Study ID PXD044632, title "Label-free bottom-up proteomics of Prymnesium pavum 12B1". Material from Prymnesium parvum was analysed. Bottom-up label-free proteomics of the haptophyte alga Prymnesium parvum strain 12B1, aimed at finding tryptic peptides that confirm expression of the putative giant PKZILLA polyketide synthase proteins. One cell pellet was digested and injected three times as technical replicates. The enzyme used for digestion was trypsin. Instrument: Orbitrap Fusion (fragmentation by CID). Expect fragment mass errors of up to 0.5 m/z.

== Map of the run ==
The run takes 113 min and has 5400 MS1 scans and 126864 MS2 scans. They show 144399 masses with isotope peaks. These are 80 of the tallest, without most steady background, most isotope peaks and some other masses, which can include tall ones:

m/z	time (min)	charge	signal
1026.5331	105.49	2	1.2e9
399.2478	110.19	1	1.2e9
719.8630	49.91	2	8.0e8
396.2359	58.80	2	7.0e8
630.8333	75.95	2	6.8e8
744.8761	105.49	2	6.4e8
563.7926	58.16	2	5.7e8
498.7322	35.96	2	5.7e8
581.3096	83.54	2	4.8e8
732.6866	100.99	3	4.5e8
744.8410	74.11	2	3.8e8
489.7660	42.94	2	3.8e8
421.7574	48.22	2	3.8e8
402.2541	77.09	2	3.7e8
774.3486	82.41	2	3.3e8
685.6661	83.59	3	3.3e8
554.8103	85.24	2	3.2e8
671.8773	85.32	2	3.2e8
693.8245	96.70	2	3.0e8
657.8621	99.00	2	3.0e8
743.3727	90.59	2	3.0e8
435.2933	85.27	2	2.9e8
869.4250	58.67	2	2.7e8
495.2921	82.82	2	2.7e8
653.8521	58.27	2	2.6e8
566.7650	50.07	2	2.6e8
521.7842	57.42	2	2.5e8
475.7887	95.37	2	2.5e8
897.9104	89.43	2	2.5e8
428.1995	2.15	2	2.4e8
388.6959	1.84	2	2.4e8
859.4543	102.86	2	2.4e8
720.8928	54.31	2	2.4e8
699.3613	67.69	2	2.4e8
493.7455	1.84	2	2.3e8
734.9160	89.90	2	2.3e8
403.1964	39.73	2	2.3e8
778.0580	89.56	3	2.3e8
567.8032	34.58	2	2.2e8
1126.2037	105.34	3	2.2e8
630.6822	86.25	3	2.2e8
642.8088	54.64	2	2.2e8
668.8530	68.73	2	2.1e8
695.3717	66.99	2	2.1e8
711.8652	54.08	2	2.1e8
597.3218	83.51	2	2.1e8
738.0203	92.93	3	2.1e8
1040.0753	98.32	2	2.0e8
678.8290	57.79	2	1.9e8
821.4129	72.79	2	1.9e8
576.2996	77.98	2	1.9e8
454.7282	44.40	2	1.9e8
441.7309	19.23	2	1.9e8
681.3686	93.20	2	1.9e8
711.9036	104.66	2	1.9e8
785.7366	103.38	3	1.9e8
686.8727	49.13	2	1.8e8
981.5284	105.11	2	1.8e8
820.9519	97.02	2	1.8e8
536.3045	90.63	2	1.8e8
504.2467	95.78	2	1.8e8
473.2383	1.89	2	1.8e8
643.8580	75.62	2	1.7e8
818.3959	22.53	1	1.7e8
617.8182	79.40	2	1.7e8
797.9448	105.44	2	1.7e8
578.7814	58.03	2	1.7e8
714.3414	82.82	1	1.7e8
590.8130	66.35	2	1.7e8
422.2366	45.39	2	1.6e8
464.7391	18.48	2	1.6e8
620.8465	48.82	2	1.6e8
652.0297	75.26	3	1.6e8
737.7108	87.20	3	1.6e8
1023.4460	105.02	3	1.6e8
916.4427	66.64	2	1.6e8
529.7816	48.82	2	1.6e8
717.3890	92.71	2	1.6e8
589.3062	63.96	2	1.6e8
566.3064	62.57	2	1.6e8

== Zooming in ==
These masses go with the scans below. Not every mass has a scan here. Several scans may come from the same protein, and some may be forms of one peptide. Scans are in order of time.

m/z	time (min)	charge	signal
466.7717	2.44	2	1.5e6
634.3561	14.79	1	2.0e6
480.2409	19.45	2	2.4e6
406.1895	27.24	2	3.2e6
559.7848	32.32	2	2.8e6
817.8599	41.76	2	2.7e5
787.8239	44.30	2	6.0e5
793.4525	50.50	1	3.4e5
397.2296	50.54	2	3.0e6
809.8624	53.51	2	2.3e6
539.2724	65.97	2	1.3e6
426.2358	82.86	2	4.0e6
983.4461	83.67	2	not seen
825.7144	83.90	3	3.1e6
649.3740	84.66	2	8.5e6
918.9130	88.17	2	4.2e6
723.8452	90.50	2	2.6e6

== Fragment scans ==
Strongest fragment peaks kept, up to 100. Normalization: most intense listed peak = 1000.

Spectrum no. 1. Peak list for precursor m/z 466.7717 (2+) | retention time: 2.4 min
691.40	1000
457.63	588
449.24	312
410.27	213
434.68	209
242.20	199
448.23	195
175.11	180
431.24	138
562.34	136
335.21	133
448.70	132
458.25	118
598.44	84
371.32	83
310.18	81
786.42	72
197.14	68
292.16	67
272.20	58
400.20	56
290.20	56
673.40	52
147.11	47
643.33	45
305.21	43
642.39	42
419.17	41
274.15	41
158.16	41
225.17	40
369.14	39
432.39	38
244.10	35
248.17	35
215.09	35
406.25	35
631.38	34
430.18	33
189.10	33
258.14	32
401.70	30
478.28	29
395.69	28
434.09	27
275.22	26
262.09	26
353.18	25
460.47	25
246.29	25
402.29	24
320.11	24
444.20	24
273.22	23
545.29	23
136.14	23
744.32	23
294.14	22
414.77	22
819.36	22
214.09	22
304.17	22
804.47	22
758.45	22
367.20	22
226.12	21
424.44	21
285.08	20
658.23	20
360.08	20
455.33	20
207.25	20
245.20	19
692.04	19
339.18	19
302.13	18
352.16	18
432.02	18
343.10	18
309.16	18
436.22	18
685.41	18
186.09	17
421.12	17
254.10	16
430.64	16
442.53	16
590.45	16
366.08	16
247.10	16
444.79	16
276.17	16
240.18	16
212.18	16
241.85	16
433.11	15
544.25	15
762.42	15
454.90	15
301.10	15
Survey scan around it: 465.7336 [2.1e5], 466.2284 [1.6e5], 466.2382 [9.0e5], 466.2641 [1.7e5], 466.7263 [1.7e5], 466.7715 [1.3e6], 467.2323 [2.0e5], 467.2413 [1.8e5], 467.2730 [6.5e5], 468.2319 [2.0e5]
Assignments: 691.40 y6, 457.63 prec-H2O^2+, 410.27 y7^2+, 242.20 b2, 562.34 y5, 335.21 y3, 598.44 b5, 371.32 b3, 786.42 b7, 673.40 y6-H2O, 147.11 y1, 225.17 b2-NH3, 248.17 y2, 353.18 b3-H2O, 545.29 y5-NH3
Peptide: LKEQVSTK (prob. 99%)
From: Cation-transporting P-type ATPase N-terminal domain-containing protein (AB1Y20_012742, A0AB34IM98)

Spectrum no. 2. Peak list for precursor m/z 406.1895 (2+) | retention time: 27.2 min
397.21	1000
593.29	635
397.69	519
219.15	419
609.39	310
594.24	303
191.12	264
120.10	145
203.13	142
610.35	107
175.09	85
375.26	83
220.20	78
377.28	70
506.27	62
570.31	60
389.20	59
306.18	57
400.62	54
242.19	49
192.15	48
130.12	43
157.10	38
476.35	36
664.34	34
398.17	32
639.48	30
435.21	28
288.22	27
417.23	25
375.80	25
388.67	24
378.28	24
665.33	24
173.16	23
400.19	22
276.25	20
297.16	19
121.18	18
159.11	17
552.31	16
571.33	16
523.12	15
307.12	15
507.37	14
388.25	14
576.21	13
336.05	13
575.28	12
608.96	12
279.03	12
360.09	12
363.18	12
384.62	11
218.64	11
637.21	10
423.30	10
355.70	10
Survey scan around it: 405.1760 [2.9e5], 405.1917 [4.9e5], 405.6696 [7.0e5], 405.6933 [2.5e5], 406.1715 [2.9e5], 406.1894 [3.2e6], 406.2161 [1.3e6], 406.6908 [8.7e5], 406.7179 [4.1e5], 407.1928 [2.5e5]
Assignments: 397.21 prec-H2O^2+, 593.29 y5, 219.15 b2, 594.24 y5 isotope, 191.12 a2, 175.09 y1, 377.28 y3, 157.10 y1-H2O, 664.34 y6, 435.21 b4, 417.23 b4-H2O, 378.28 y3 isotope
Peptide: FASEAMR (prob. 85%) or other (prob. 15%)
From: Cation-transporting P-type ATPase N-terminal domain-containing protein (AB1Y20_012742, A0AB34IM98)

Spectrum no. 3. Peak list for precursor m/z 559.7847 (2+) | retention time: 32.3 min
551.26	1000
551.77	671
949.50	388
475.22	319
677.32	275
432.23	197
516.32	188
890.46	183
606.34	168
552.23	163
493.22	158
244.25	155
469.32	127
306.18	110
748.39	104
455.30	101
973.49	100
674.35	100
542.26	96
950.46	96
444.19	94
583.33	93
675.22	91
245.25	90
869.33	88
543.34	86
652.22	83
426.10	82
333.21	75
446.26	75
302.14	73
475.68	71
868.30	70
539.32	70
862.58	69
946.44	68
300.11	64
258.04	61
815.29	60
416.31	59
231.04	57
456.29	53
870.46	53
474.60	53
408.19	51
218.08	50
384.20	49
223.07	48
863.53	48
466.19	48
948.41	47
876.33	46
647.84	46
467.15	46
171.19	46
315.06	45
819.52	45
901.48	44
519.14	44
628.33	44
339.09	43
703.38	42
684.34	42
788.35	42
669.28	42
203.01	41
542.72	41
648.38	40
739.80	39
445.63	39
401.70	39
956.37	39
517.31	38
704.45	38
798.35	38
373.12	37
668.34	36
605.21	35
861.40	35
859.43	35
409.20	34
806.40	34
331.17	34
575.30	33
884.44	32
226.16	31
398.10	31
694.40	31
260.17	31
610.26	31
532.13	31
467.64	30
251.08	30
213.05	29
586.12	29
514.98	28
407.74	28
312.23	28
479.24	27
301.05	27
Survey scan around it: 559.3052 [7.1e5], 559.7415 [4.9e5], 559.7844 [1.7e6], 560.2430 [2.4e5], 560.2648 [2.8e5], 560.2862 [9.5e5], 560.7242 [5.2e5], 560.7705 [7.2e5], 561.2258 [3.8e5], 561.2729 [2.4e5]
Assignments: 551.26 prec-H2O^2+, 551.77 prec-NH3^2+, 475.22 y9^2+, 516.32 a6, 446.26 y4, 258.04 b3, 416.31 b5, 218.08 y2, 948.41 y9, 171.19 b2, 315.06 b4, 901.48 b9, 703.38 y6, 788.35 b8, 861.40 y8, 331.17 y3, 575.30 y5, 884.44 b9-NH3
Peptide: GISGTQEDIAK (prob. 99%)
From: Cation-transporting P-type ATPase N-terminal domain-containing protein (AB1Y20_012742, A0AB34IM98)

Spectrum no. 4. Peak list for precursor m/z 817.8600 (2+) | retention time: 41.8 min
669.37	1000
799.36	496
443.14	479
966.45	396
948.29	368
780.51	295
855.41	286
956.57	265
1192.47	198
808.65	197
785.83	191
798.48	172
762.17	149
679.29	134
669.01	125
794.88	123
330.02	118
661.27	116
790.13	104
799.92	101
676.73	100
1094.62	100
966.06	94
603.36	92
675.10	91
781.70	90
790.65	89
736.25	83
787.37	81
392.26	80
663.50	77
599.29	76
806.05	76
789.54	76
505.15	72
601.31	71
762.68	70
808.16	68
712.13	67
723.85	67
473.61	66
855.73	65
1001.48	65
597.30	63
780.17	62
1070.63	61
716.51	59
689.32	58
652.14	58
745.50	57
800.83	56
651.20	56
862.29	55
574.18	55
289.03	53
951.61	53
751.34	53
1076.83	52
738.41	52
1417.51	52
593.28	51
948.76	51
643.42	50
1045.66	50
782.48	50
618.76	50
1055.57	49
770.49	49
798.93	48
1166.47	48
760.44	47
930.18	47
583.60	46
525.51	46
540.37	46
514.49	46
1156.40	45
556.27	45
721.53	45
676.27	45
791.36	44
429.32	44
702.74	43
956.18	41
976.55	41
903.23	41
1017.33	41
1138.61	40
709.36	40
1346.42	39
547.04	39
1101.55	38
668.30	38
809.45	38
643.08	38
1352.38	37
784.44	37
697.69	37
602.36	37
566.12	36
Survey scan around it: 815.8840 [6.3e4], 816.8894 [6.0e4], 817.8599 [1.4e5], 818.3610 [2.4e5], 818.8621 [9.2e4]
Assignments: 669.37 y6, 443.14 y4, 966.45 b9, 948.29 b9-H2O, 780.51 b7 or y7-H2O, 855.41 y8, 956.57 y9, 1192.47 b11, 808.65 prec-H2O^2+, 798.48 y7, 762.17 b7-H2O, 679.29 b6, 661.27 b6-H2O, 392.26 b3, 1417.51 b13, 1138.61 y11-H2O, 566.12 b5
Peptide: M(ox)DESSLTGEPEPQAK (prob. 99%)
From: Cation-transporting P-type ATPase N-terminal domain-containing protein (AB1Y20_012742, A0AB34IM98)

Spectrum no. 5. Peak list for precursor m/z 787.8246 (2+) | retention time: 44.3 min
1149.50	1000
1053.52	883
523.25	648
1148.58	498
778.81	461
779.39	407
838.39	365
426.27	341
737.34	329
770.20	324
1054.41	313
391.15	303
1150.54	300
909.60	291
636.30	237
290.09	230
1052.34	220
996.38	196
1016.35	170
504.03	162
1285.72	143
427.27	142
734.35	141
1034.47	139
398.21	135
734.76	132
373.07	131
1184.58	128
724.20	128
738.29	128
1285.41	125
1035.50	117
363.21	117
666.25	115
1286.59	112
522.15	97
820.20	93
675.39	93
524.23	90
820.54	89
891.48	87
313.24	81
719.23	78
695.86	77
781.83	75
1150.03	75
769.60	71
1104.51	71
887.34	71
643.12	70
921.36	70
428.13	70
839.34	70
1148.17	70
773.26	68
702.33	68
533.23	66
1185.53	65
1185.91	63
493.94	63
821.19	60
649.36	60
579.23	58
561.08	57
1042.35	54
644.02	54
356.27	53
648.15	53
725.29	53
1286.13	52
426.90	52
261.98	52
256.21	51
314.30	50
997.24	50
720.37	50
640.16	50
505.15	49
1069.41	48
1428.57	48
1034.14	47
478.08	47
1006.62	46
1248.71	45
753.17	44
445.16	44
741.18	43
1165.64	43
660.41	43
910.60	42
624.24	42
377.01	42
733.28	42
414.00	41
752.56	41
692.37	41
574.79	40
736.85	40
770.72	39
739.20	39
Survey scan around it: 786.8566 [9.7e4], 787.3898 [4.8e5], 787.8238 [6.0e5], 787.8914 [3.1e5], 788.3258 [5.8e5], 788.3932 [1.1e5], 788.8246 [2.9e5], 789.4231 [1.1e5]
Assignments: 1053.52 y10, 523.25 y4, 778.81 prec-H2O^2+, 838.39 y7, 737.34 y6, 1054.41 y10 isotope, 391.15 b3, 909.60 y8, 636.30 y5, 290.09 b2, 1052.34 b10, 996.38 y9, 504.03 b4-H2O, 1285.72 y12, 1034.47 b10-H2O, 373.07 b3-H2O, 1184.58 y11, 738.29 y6 isotope, 363.21 y3 or a3, 666.25 b6, 522.15 b4, 524.23 y4 isotope, 891.48 y8-H2O, 719.23 b7-H2O, 921.36 b9-H2O, 839.34 y7 isotope, 1185.53 y11 isotope, 579.23 b5, 648.15 b6-H2O, 997.24 y9 isotope, 1428.57 b13, 910.60 y8 isotope
Peptide: C(cam)ETMGSATTIC(cam)TDK (prob. 99%)
From: Cation-transporting P-type ATPase N-terminal domain-containing protein (AB1Y20_012742, A0AB34IM98)

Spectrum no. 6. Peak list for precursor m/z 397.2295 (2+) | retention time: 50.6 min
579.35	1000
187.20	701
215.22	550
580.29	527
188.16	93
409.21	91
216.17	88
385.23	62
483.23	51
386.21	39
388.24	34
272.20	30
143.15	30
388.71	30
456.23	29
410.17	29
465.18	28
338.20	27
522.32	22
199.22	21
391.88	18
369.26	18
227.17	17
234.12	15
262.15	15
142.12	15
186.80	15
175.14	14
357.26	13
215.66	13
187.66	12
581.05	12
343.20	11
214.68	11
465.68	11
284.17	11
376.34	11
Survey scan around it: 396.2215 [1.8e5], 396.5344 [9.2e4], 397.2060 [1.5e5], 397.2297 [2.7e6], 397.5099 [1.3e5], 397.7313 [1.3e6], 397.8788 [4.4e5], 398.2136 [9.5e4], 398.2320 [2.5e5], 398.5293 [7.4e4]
Assignments: 579.35 y5, 187.20 a2, 215.22 b2, 409.21 y3, 385.23 b4, 388.24 prec-H2O^2+, 272.20 b3, 456.23 b5, 410.17 y3 isotope, 338.20 y2, 522.32 y4
Peptide: TIGLAYR (prob. 99%)
From: Cation-transporting P-type ATPase N-terminal domain-containing protein (AB1Y20_012742, A0AB34IM98)

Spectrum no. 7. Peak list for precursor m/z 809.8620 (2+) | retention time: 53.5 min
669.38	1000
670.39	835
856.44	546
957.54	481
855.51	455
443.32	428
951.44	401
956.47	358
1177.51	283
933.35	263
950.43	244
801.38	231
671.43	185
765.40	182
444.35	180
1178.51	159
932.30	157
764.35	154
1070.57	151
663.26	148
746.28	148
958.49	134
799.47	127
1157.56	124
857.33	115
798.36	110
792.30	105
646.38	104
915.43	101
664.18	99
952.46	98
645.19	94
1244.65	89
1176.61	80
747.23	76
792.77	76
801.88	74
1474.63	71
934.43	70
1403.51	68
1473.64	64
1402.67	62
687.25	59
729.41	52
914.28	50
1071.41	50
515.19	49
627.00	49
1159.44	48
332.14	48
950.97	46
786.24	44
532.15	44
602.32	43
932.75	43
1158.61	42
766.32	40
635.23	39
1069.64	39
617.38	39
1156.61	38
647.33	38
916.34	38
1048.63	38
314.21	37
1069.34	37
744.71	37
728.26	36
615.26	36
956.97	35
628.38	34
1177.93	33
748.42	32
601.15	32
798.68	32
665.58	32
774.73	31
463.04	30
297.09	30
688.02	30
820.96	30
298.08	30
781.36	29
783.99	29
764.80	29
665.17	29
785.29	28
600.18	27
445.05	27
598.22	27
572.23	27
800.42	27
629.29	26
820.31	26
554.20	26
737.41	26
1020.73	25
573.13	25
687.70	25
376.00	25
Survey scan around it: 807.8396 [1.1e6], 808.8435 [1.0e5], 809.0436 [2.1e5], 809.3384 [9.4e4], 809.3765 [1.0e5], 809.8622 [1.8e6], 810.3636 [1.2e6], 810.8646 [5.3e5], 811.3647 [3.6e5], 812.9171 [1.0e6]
Against scan 4, the neutral mass is about 16.00 Da lighter. The peaks in common include scan 4's y4, y6, y7, y8 and y9. Shifted by that mass: that scan's b6 to 663.26, b9 to 950.43, b11 to 1176.61.
Assignments: 669.38 y6, 855.51 y8, 443.32 y4, 956.47 y9, 950.43 b9, 932.30 b9-H2O, 764.35 b7, 663.26 b6, 746.28 b7-H2O, 798.36 y7, 645.19 b6-H2O, 1176.61 b11, 747.23 b7-H2O isotope, 532.15 b5-H2O, 635.23 a6, 1069.64 y10, 1156.61 y11, 781.36 y7-NH3
Peptide: MDESSLTGEPEPQAK (prob. 99%)
From: Cation-transporting P-type ATPase N-terminal domain-containing protein (AB1Y20_012742, A0AB34IM98)

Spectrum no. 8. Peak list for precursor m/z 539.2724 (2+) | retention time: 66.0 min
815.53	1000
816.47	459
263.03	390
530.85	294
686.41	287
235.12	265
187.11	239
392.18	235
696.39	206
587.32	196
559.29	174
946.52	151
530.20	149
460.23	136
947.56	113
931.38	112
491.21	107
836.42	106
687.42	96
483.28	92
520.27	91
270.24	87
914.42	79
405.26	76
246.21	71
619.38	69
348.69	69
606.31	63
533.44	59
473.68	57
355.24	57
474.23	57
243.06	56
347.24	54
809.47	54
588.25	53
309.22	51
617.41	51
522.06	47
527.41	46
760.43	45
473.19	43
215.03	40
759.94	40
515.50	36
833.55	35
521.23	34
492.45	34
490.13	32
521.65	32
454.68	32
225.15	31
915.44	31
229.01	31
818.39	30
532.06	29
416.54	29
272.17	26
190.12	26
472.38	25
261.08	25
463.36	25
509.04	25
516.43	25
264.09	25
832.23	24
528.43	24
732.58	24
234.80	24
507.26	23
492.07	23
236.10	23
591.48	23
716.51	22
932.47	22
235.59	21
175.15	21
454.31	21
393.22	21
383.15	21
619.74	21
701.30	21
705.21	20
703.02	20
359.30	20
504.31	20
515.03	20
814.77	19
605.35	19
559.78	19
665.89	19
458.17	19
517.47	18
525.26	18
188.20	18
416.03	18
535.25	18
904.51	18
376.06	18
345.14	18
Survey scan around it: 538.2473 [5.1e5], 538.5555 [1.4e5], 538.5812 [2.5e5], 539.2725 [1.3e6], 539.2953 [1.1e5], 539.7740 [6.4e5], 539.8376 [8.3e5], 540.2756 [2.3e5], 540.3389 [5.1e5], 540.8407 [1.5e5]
Assignments: 815.53 y7, 816.47 y7 isotope, 263.03 b2, 686.41 y6, 235.12 a2, 392.18 b3, 587.32 y5, 946.52 y8, 530.20 prec-H2O^2+, 947.56 y8 isotope, 931.38 b8, 491.21 b4, 687.42 y6 isotope, 914.42 b8-NH3, 246.21 y2, 915.44 b8-NH3 isotope, 492.07 b4 isotope, 932.47 b8 isotope, 393.22 b3 isotope, 701.30 b6-H2O, 359.30 y3
Peptide: MMEVNNLVK (prob. 99%)
From: Cation-transporting P-type ATPase N-terminal domain-containing protein (AB1Y20_012742, A0AB34IM98)

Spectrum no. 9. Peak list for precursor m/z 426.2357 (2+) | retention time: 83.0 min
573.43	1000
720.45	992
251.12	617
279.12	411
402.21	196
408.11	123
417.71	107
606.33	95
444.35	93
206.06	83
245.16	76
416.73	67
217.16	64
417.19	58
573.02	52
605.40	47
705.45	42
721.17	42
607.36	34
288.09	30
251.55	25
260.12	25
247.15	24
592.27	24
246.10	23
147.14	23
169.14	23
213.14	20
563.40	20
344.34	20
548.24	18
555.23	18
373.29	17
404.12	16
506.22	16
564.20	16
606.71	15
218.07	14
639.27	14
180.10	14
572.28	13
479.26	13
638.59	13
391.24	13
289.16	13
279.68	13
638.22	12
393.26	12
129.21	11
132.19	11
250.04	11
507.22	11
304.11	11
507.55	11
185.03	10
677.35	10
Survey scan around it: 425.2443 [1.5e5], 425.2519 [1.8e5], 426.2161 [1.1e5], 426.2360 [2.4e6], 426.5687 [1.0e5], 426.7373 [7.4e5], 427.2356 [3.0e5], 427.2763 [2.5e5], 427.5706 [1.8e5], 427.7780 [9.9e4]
Assignments: 573.43 y5, 720.45 y6, 251.12 a2, 279.12 b2, 408.11 b3, 444.35 y4, 705.45 b6, 260.12 y2, 592.27 b5, 147.14 y1
Peptide: MFEALLK (prob. 99%)
From: Cation-transporting P-type ATPase N-terminal domain-containing protein (AB1Y20_012742, A0AB34IM98)

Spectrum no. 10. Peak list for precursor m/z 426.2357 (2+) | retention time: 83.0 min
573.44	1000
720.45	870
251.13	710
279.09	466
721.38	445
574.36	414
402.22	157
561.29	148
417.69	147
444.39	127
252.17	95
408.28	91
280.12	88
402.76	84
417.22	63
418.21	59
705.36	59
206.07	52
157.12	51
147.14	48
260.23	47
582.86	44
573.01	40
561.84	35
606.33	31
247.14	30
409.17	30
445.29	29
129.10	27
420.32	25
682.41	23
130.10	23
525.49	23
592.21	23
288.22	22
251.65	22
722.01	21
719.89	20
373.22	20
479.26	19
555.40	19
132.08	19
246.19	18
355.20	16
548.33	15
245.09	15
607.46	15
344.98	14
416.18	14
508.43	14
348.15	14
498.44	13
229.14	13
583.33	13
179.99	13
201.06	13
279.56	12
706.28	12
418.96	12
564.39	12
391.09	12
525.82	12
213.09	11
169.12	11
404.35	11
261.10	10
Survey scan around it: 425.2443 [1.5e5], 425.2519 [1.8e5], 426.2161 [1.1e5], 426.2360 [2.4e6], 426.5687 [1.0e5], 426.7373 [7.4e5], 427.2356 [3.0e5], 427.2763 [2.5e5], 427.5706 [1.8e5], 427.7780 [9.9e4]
The same precursor as scan 9 and at about the same time. The peaks in common include scan 9's b3, b5, b6, y1, y2, y4, y5 and y6.
Assignments: 573.44 y5, 720.45 y6, 251.13 a2, 279.09 b2, 721.38 y6 isotope, 574.36 y5 isotope, 444.39 y4, 408.28 b3, 417.22 prec-H2O^2+, 705.36 b6, 147.14 y1, 260.23 y2, 409.17 b3 isotope, 445.29 y4 isotope, 129.10 y1-H2O, 592.21 b5, 373.22 y3, 706.28 b6 isotope
Peptide: MFEALLK (prob. 99%)
From: Cation-transporting P-type ATPase N-terminal domain-containing protein (AB1Y20_012742, A0AB34IM98)

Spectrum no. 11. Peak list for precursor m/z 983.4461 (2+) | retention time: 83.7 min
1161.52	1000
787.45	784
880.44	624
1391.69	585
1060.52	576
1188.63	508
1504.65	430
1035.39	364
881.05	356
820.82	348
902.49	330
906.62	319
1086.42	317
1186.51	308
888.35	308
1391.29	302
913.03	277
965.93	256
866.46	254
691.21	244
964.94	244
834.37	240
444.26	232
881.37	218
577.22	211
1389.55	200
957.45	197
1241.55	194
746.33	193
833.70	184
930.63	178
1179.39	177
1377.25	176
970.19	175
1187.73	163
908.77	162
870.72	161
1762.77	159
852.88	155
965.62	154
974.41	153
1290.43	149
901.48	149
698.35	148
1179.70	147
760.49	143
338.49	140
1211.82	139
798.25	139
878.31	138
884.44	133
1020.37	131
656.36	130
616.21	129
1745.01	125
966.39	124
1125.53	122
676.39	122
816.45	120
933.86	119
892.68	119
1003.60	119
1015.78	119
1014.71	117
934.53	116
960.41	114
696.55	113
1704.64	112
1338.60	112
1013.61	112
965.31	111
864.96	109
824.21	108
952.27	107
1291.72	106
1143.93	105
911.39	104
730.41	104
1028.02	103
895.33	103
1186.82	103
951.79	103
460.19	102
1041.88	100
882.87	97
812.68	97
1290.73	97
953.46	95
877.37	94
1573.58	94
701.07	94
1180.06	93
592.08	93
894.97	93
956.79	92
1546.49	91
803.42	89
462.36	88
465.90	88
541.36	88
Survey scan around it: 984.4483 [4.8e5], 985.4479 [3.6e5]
Assignments: 1161.52 y11, 787.45 y7, 1391.69 y13, 1060.52 y10, 1504.65 y14, 902.49 y8, 906.62 b8, 888.35 b8-H2O, 444.26 b4-H2O or y4-H2O, 577.22 y5, 1389.55 b13, 1179.39 b11, 1762.77 b16, 852.88 y16^2+, 974.41 prec-H2O^2+, 1290.43 y12, 884.44 y8-H2O, 676.39 b6, 1003.60 y9, 696.55 y13^2+, 1704.64 y16, 462.36 y4 or b4
Peptide: C(cam)TSILTETGTDPLDEEGK (prob. 99%)
From: Cation-transporting P-type ATPase N-terminal domain-containing protein (AB1Y20_012742, A0AB34IM98)

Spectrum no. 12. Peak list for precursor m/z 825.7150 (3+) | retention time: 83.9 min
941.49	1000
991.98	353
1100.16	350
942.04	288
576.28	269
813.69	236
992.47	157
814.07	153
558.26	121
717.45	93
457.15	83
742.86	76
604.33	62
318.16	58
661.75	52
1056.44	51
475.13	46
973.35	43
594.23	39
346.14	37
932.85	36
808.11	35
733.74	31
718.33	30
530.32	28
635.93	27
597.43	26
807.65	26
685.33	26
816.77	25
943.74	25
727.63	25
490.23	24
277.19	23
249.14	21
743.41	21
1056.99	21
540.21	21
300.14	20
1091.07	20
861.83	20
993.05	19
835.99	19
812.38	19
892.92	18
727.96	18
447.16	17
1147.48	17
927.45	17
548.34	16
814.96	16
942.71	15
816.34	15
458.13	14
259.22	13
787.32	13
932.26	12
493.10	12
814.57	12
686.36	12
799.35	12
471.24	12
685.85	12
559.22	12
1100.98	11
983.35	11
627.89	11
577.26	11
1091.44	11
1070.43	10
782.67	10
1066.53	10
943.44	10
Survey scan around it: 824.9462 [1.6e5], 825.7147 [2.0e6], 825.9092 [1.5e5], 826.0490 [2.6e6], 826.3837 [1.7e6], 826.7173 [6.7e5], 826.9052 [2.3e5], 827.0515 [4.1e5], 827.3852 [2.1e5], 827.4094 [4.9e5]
Assignments: 941.49 y17^2+, 991.98 y18^2+, 1100.16 y20^2+, 576.28 b5-H2O or y11-H2O^2+, 717.45 y7, 742.86 y14^2+, 604.33 y6, 1056.44 y19^2+, 475.13 b4-H2O, 973.35 b8-H2O, 594.23 b5, 718.33 y7 isotope, 635.93 y12^2+, 685.33 y13^2+, 490.23 y5, 277.19 b2, 249.14 a2, 1091.07 y20-H2O^2+
Peptide: EFSETPNWDVTHESVLNANGTK (prob. 99%)
From: Cation-transporting P-type ATPase N-terminal domain-containing protein (AB1Y20_012742, A0AB34IM98)

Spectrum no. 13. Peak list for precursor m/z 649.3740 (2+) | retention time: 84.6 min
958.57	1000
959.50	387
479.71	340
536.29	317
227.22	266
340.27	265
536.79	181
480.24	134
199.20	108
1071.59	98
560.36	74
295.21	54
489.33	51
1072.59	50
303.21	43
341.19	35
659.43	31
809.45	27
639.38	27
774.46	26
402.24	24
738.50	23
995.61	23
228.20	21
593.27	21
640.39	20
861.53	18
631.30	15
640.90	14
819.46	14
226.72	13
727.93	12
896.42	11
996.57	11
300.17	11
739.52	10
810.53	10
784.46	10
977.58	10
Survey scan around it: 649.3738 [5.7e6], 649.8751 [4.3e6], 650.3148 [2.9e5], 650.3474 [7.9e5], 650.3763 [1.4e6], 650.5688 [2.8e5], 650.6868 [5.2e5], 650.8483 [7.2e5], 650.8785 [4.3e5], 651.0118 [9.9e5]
Assignments: 958.57 y10, 959.50 y10 isotope, 479.71 y10^2+, 536.29 y11^2+, 227.22 b2, 340.27 b3, 199.20 a2, 1071.59 y11, 560.36 y6, 489.33 y5, 1072.59 y11 isotope, 303.21 y3, 659.43 y7, 809.45 b8, 639.38 b6, 774.46 y8, 402.24 y4, 738.50 b7, 995.61 b10, 996.57 b10 isotope, 739.52 b7 isotope, 810.53 b8 isotope, 977.58 b10-H2O
Peptide: LLLPSDVASVGAR (prob. 99%)
From: Cation-transporting P-type ATPase N-terminal domain-containing protein (AB1Y20_012742, A0AB34IM98)

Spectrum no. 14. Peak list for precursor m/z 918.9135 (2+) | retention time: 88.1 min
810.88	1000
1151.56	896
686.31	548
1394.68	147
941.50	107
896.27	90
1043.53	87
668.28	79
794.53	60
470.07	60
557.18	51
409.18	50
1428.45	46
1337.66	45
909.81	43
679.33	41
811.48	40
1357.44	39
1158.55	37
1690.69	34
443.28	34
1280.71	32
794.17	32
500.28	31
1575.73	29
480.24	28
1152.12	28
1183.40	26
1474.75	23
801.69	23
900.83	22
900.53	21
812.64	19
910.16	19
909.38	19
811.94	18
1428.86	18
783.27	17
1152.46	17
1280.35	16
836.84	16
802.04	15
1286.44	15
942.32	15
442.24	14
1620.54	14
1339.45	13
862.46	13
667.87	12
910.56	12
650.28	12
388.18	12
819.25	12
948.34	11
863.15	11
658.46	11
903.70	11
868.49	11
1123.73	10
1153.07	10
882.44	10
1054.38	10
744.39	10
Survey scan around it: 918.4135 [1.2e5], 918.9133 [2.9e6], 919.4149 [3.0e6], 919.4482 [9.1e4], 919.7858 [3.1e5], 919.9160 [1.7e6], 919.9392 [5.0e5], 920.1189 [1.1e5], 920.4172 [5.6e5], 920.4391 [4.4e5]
Assignments: 810.88 y15^2+, 1151.56 y10, 686.31 b7, 1394.68 y13, 941.50 y8, 896.27 b9, 1043.53 b10, 668.28 b7-H2O, 794.53 y7, 557.18 b6, 409.18 y3, 1428.45 b14, 1337.66 y12, 909.81 prec-H2O^2+, 679.33 y6, 1357.44 b13, 1158.55 b11, 1690.69 b16, 443.28 b4, 1280.71 y11, 500.28 b5, 1575.73 b15, 480.24 y4, 942.32 y8 isotope
Peptide: TDPEGGEPIFDQAAFDK (prob. 99%)
From: Cation-transporting P-type ATPase N-terminal domain-containing protein (AB1Y20_012742, A0AB34IM98)

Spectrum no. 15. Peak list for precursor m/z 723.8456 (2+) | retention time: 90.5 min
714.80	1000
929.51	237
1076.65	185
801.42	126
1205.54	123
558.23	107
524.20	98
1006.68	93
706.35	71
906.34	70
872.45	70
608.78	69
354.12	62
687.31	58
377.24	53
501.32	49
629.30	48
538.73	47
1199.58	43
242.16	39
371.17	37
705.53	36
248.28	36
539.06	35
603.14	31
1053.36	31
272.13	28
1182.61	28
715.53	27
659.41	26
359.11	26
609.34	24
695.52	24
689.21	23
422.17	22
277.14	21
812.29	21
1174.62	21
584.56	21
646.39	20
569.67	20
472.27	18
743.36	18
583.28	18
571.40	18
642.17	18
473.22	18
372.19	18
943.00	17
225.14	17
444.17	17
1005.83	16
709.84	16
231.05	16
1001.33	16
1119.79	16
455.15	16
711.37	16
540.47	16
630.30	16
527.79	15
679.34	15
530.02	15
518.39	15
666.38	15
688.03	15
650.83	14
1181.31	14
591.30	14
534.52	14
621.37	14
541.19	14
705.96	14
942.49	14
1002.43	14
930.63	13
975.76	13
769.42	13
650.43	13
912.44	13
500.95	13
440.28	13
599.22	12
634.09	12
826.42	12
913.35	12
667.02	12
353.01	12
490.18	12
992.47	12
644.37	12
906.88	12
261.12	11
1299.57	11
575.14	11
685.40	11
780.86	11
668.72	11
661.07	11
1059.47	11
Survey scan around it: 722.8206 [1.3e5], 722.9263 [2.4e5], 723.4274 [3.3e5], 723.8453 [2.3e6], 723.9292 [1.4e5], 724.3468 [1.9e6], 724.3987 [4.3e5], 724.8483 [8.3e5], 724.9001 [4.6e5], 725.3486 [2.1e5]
Assignments: 714.80 prec-H2O^2+, 929.51 y8, 1076.65 y9, 801.42 y6, 1205.54 y10, 558.23 b5-NH3, 524.20 y4, 906.34 b8-NH3, 872.45 y7, 354.12 b3-NH3, 687.31 y5, 377.24 y3, 501.32 b4-NH3, 629.30 b6-NH3, 538.73 y9^2+, 1199.58 b10, 242.16 b2, 371.17 b3, 248.28 y2, 1182.61 b10-NH3, 646.39 b6, 630.30 b6-NH3 isotope, 930.63 y8 isotope
Peptide: QLEFGANYFETK (prob. 99%)
From: Cation-transporting P-type ATPase N-terminal domain-containing protein (AB1Y20_012742, A0AB34IM98)

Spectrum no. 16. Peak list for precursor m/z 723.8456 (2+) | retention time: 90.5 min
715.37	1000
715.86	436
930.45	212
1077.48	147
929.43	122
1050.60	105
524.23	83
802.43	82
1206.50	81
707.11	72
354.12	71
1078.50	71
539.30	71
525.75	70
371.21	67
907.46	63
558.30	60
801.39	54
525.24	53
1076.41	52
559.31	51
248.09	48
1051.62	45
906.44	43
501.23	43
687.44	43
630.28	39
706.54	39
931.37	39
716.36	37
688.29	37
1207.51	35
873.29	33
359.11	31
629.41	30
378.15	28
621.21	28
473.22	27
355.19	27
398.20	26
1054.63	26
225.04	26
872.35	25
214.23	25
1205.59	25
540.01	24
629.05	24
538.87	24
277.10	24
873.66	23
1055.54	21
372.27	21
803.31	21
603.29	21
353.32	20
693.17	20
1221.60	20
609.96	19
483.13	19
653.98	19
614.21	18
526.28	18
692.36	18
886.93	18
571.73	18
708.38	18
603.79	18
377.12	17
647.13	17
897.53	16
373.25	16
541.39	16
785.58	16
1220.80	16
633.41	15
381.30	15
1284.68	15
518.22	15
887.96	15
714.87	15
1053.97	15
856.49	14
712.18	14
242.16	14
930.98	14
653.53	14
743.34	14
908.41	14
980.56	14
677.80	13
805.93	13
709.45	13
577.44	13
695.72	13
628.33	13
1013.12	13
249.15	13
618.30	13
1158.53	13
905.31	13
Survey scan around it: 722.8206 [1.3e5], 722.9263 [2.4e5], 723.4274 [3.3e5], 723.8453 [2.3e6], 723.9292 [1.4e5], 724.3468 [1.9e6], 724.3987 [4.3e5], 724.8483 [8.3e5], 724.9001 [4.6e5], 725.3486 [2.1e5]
The same precursor as scan 15 and at about the same time. Shared peaks include scan 15's y4, y5, y6, y7, y8, y9, y9^2+ and y10.
Assignments: 929.43 y8, 524.23 y4, 354.12 b3-NH3, 371.21 b3, 558.30 b5-NH3, 801.39 y6, 1076.41 y9, 248.09 y2, 906.44 b8-NH3, 501.23 b4-NH3, 687.44 y5, 359.11 y3-H2O, 225.04 b2-NH3, 872.35 y7, 214.23 a2, 1205.59 y10, 538.87 y9^2+, 372.27 b3 isotope, 603.29 y10^2+
Peptide: QLEFGANYFETK (prob. 99%)
From: Cation-transporting P-type ATPase N-terminal domain-containing protein (AB1Y20_012742, A0AB34IM98)

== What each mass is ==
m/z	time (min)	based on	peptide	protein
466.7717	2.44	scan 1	LKEQVSTK	Cation-transporting P-type ATPase N-terminal domain-containing protein (A0AB34IM98)
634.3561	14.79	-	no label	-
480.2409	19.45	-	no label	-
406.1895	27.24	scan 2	FASEAMR	Cation-transporting P-type ATPase N-terminal domain-containing protein (A0AB34IM98)
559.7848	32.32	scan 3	GISGTQEDIAK	Cation-transporting P-type ATPase N-terminal domain-containing protein (A0AB34IM98)
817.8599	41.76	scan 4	M(ox)DESSLTGEPEPQAK	Cation-transporting P-type ATPase N-terminal domain-containing protein (A0AB34IM98)
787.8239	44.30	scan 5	C(cam)ETMGSATTIC(cam)TDK	Cation-transporting P-type ATPase N-terminal domain-containing protein (A0AB34IM98)
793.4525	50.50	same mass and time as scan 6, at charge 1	TIGLAYR	Cation-transporting P-type ATPase N-terminal domain-containing protein (A0AB34IM98)
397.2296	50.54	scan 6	TIGLAYR	Cation-transporting P-type ATPase N-terminal domain-containing protein (A0AB34IM98)
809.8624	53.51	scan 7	MDESSLTGEPEPQAK	Cation-transporting P-type ATPase N-terminal domain-containing protein (A0AB34IM98)
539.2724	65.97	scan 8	MMEVNNLVK	Cation-transporting P-type ATPase N-terminal domain-containing protein (A0AB34IM98)
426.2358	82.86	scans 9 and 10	MFEALLK	Cation-transporting P-type ATPase N-terminal domain-containing protein (A0AB34IM98)
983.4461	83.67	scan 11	C(cam)TSILTETGTDPLDEEGK	Cation-transporting P-type ATPase N-terminal domain-containing protein (A0AB34IM98)
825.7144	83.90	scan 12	EFSETPNWDVTHESVLNANGTK	Cation-transporting P-type ATPase N-terminal domain-containing protein (A0AB34IM98)
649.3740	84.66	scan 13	LLLPSDVASVGAR	Cation-transporting P-type ATPase N-terminal domain-containing protein (A0AB34IM98)
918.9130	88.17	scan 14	TDPEGGEPIFDQAAFDK	Cation-transporting P-type ATPase N-terminal domain-containing protein (A0AB34IM98)
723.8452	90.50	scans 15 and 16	QLEFGANYFETK	Cation-transporting P-type ATPase N-terminal domain-containing protein (A0AB34IM98)

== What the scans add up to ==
- Scans 1, 2, 3, 4, 5, 6, 7, 8, 9, 10, 11, 12, 13, 14, 15 and 16: 13 peptides of Cation-transporting P-type ATPase N-terminal domain-containing protein (AB1Y20_012742, A0AB34IM98). These scans cover residues 61-71, 73-84, 154-160, 214-228, 354-362, 367-380, 400-420, 526-543, 554-589 and 686-702 of its 1106 residues.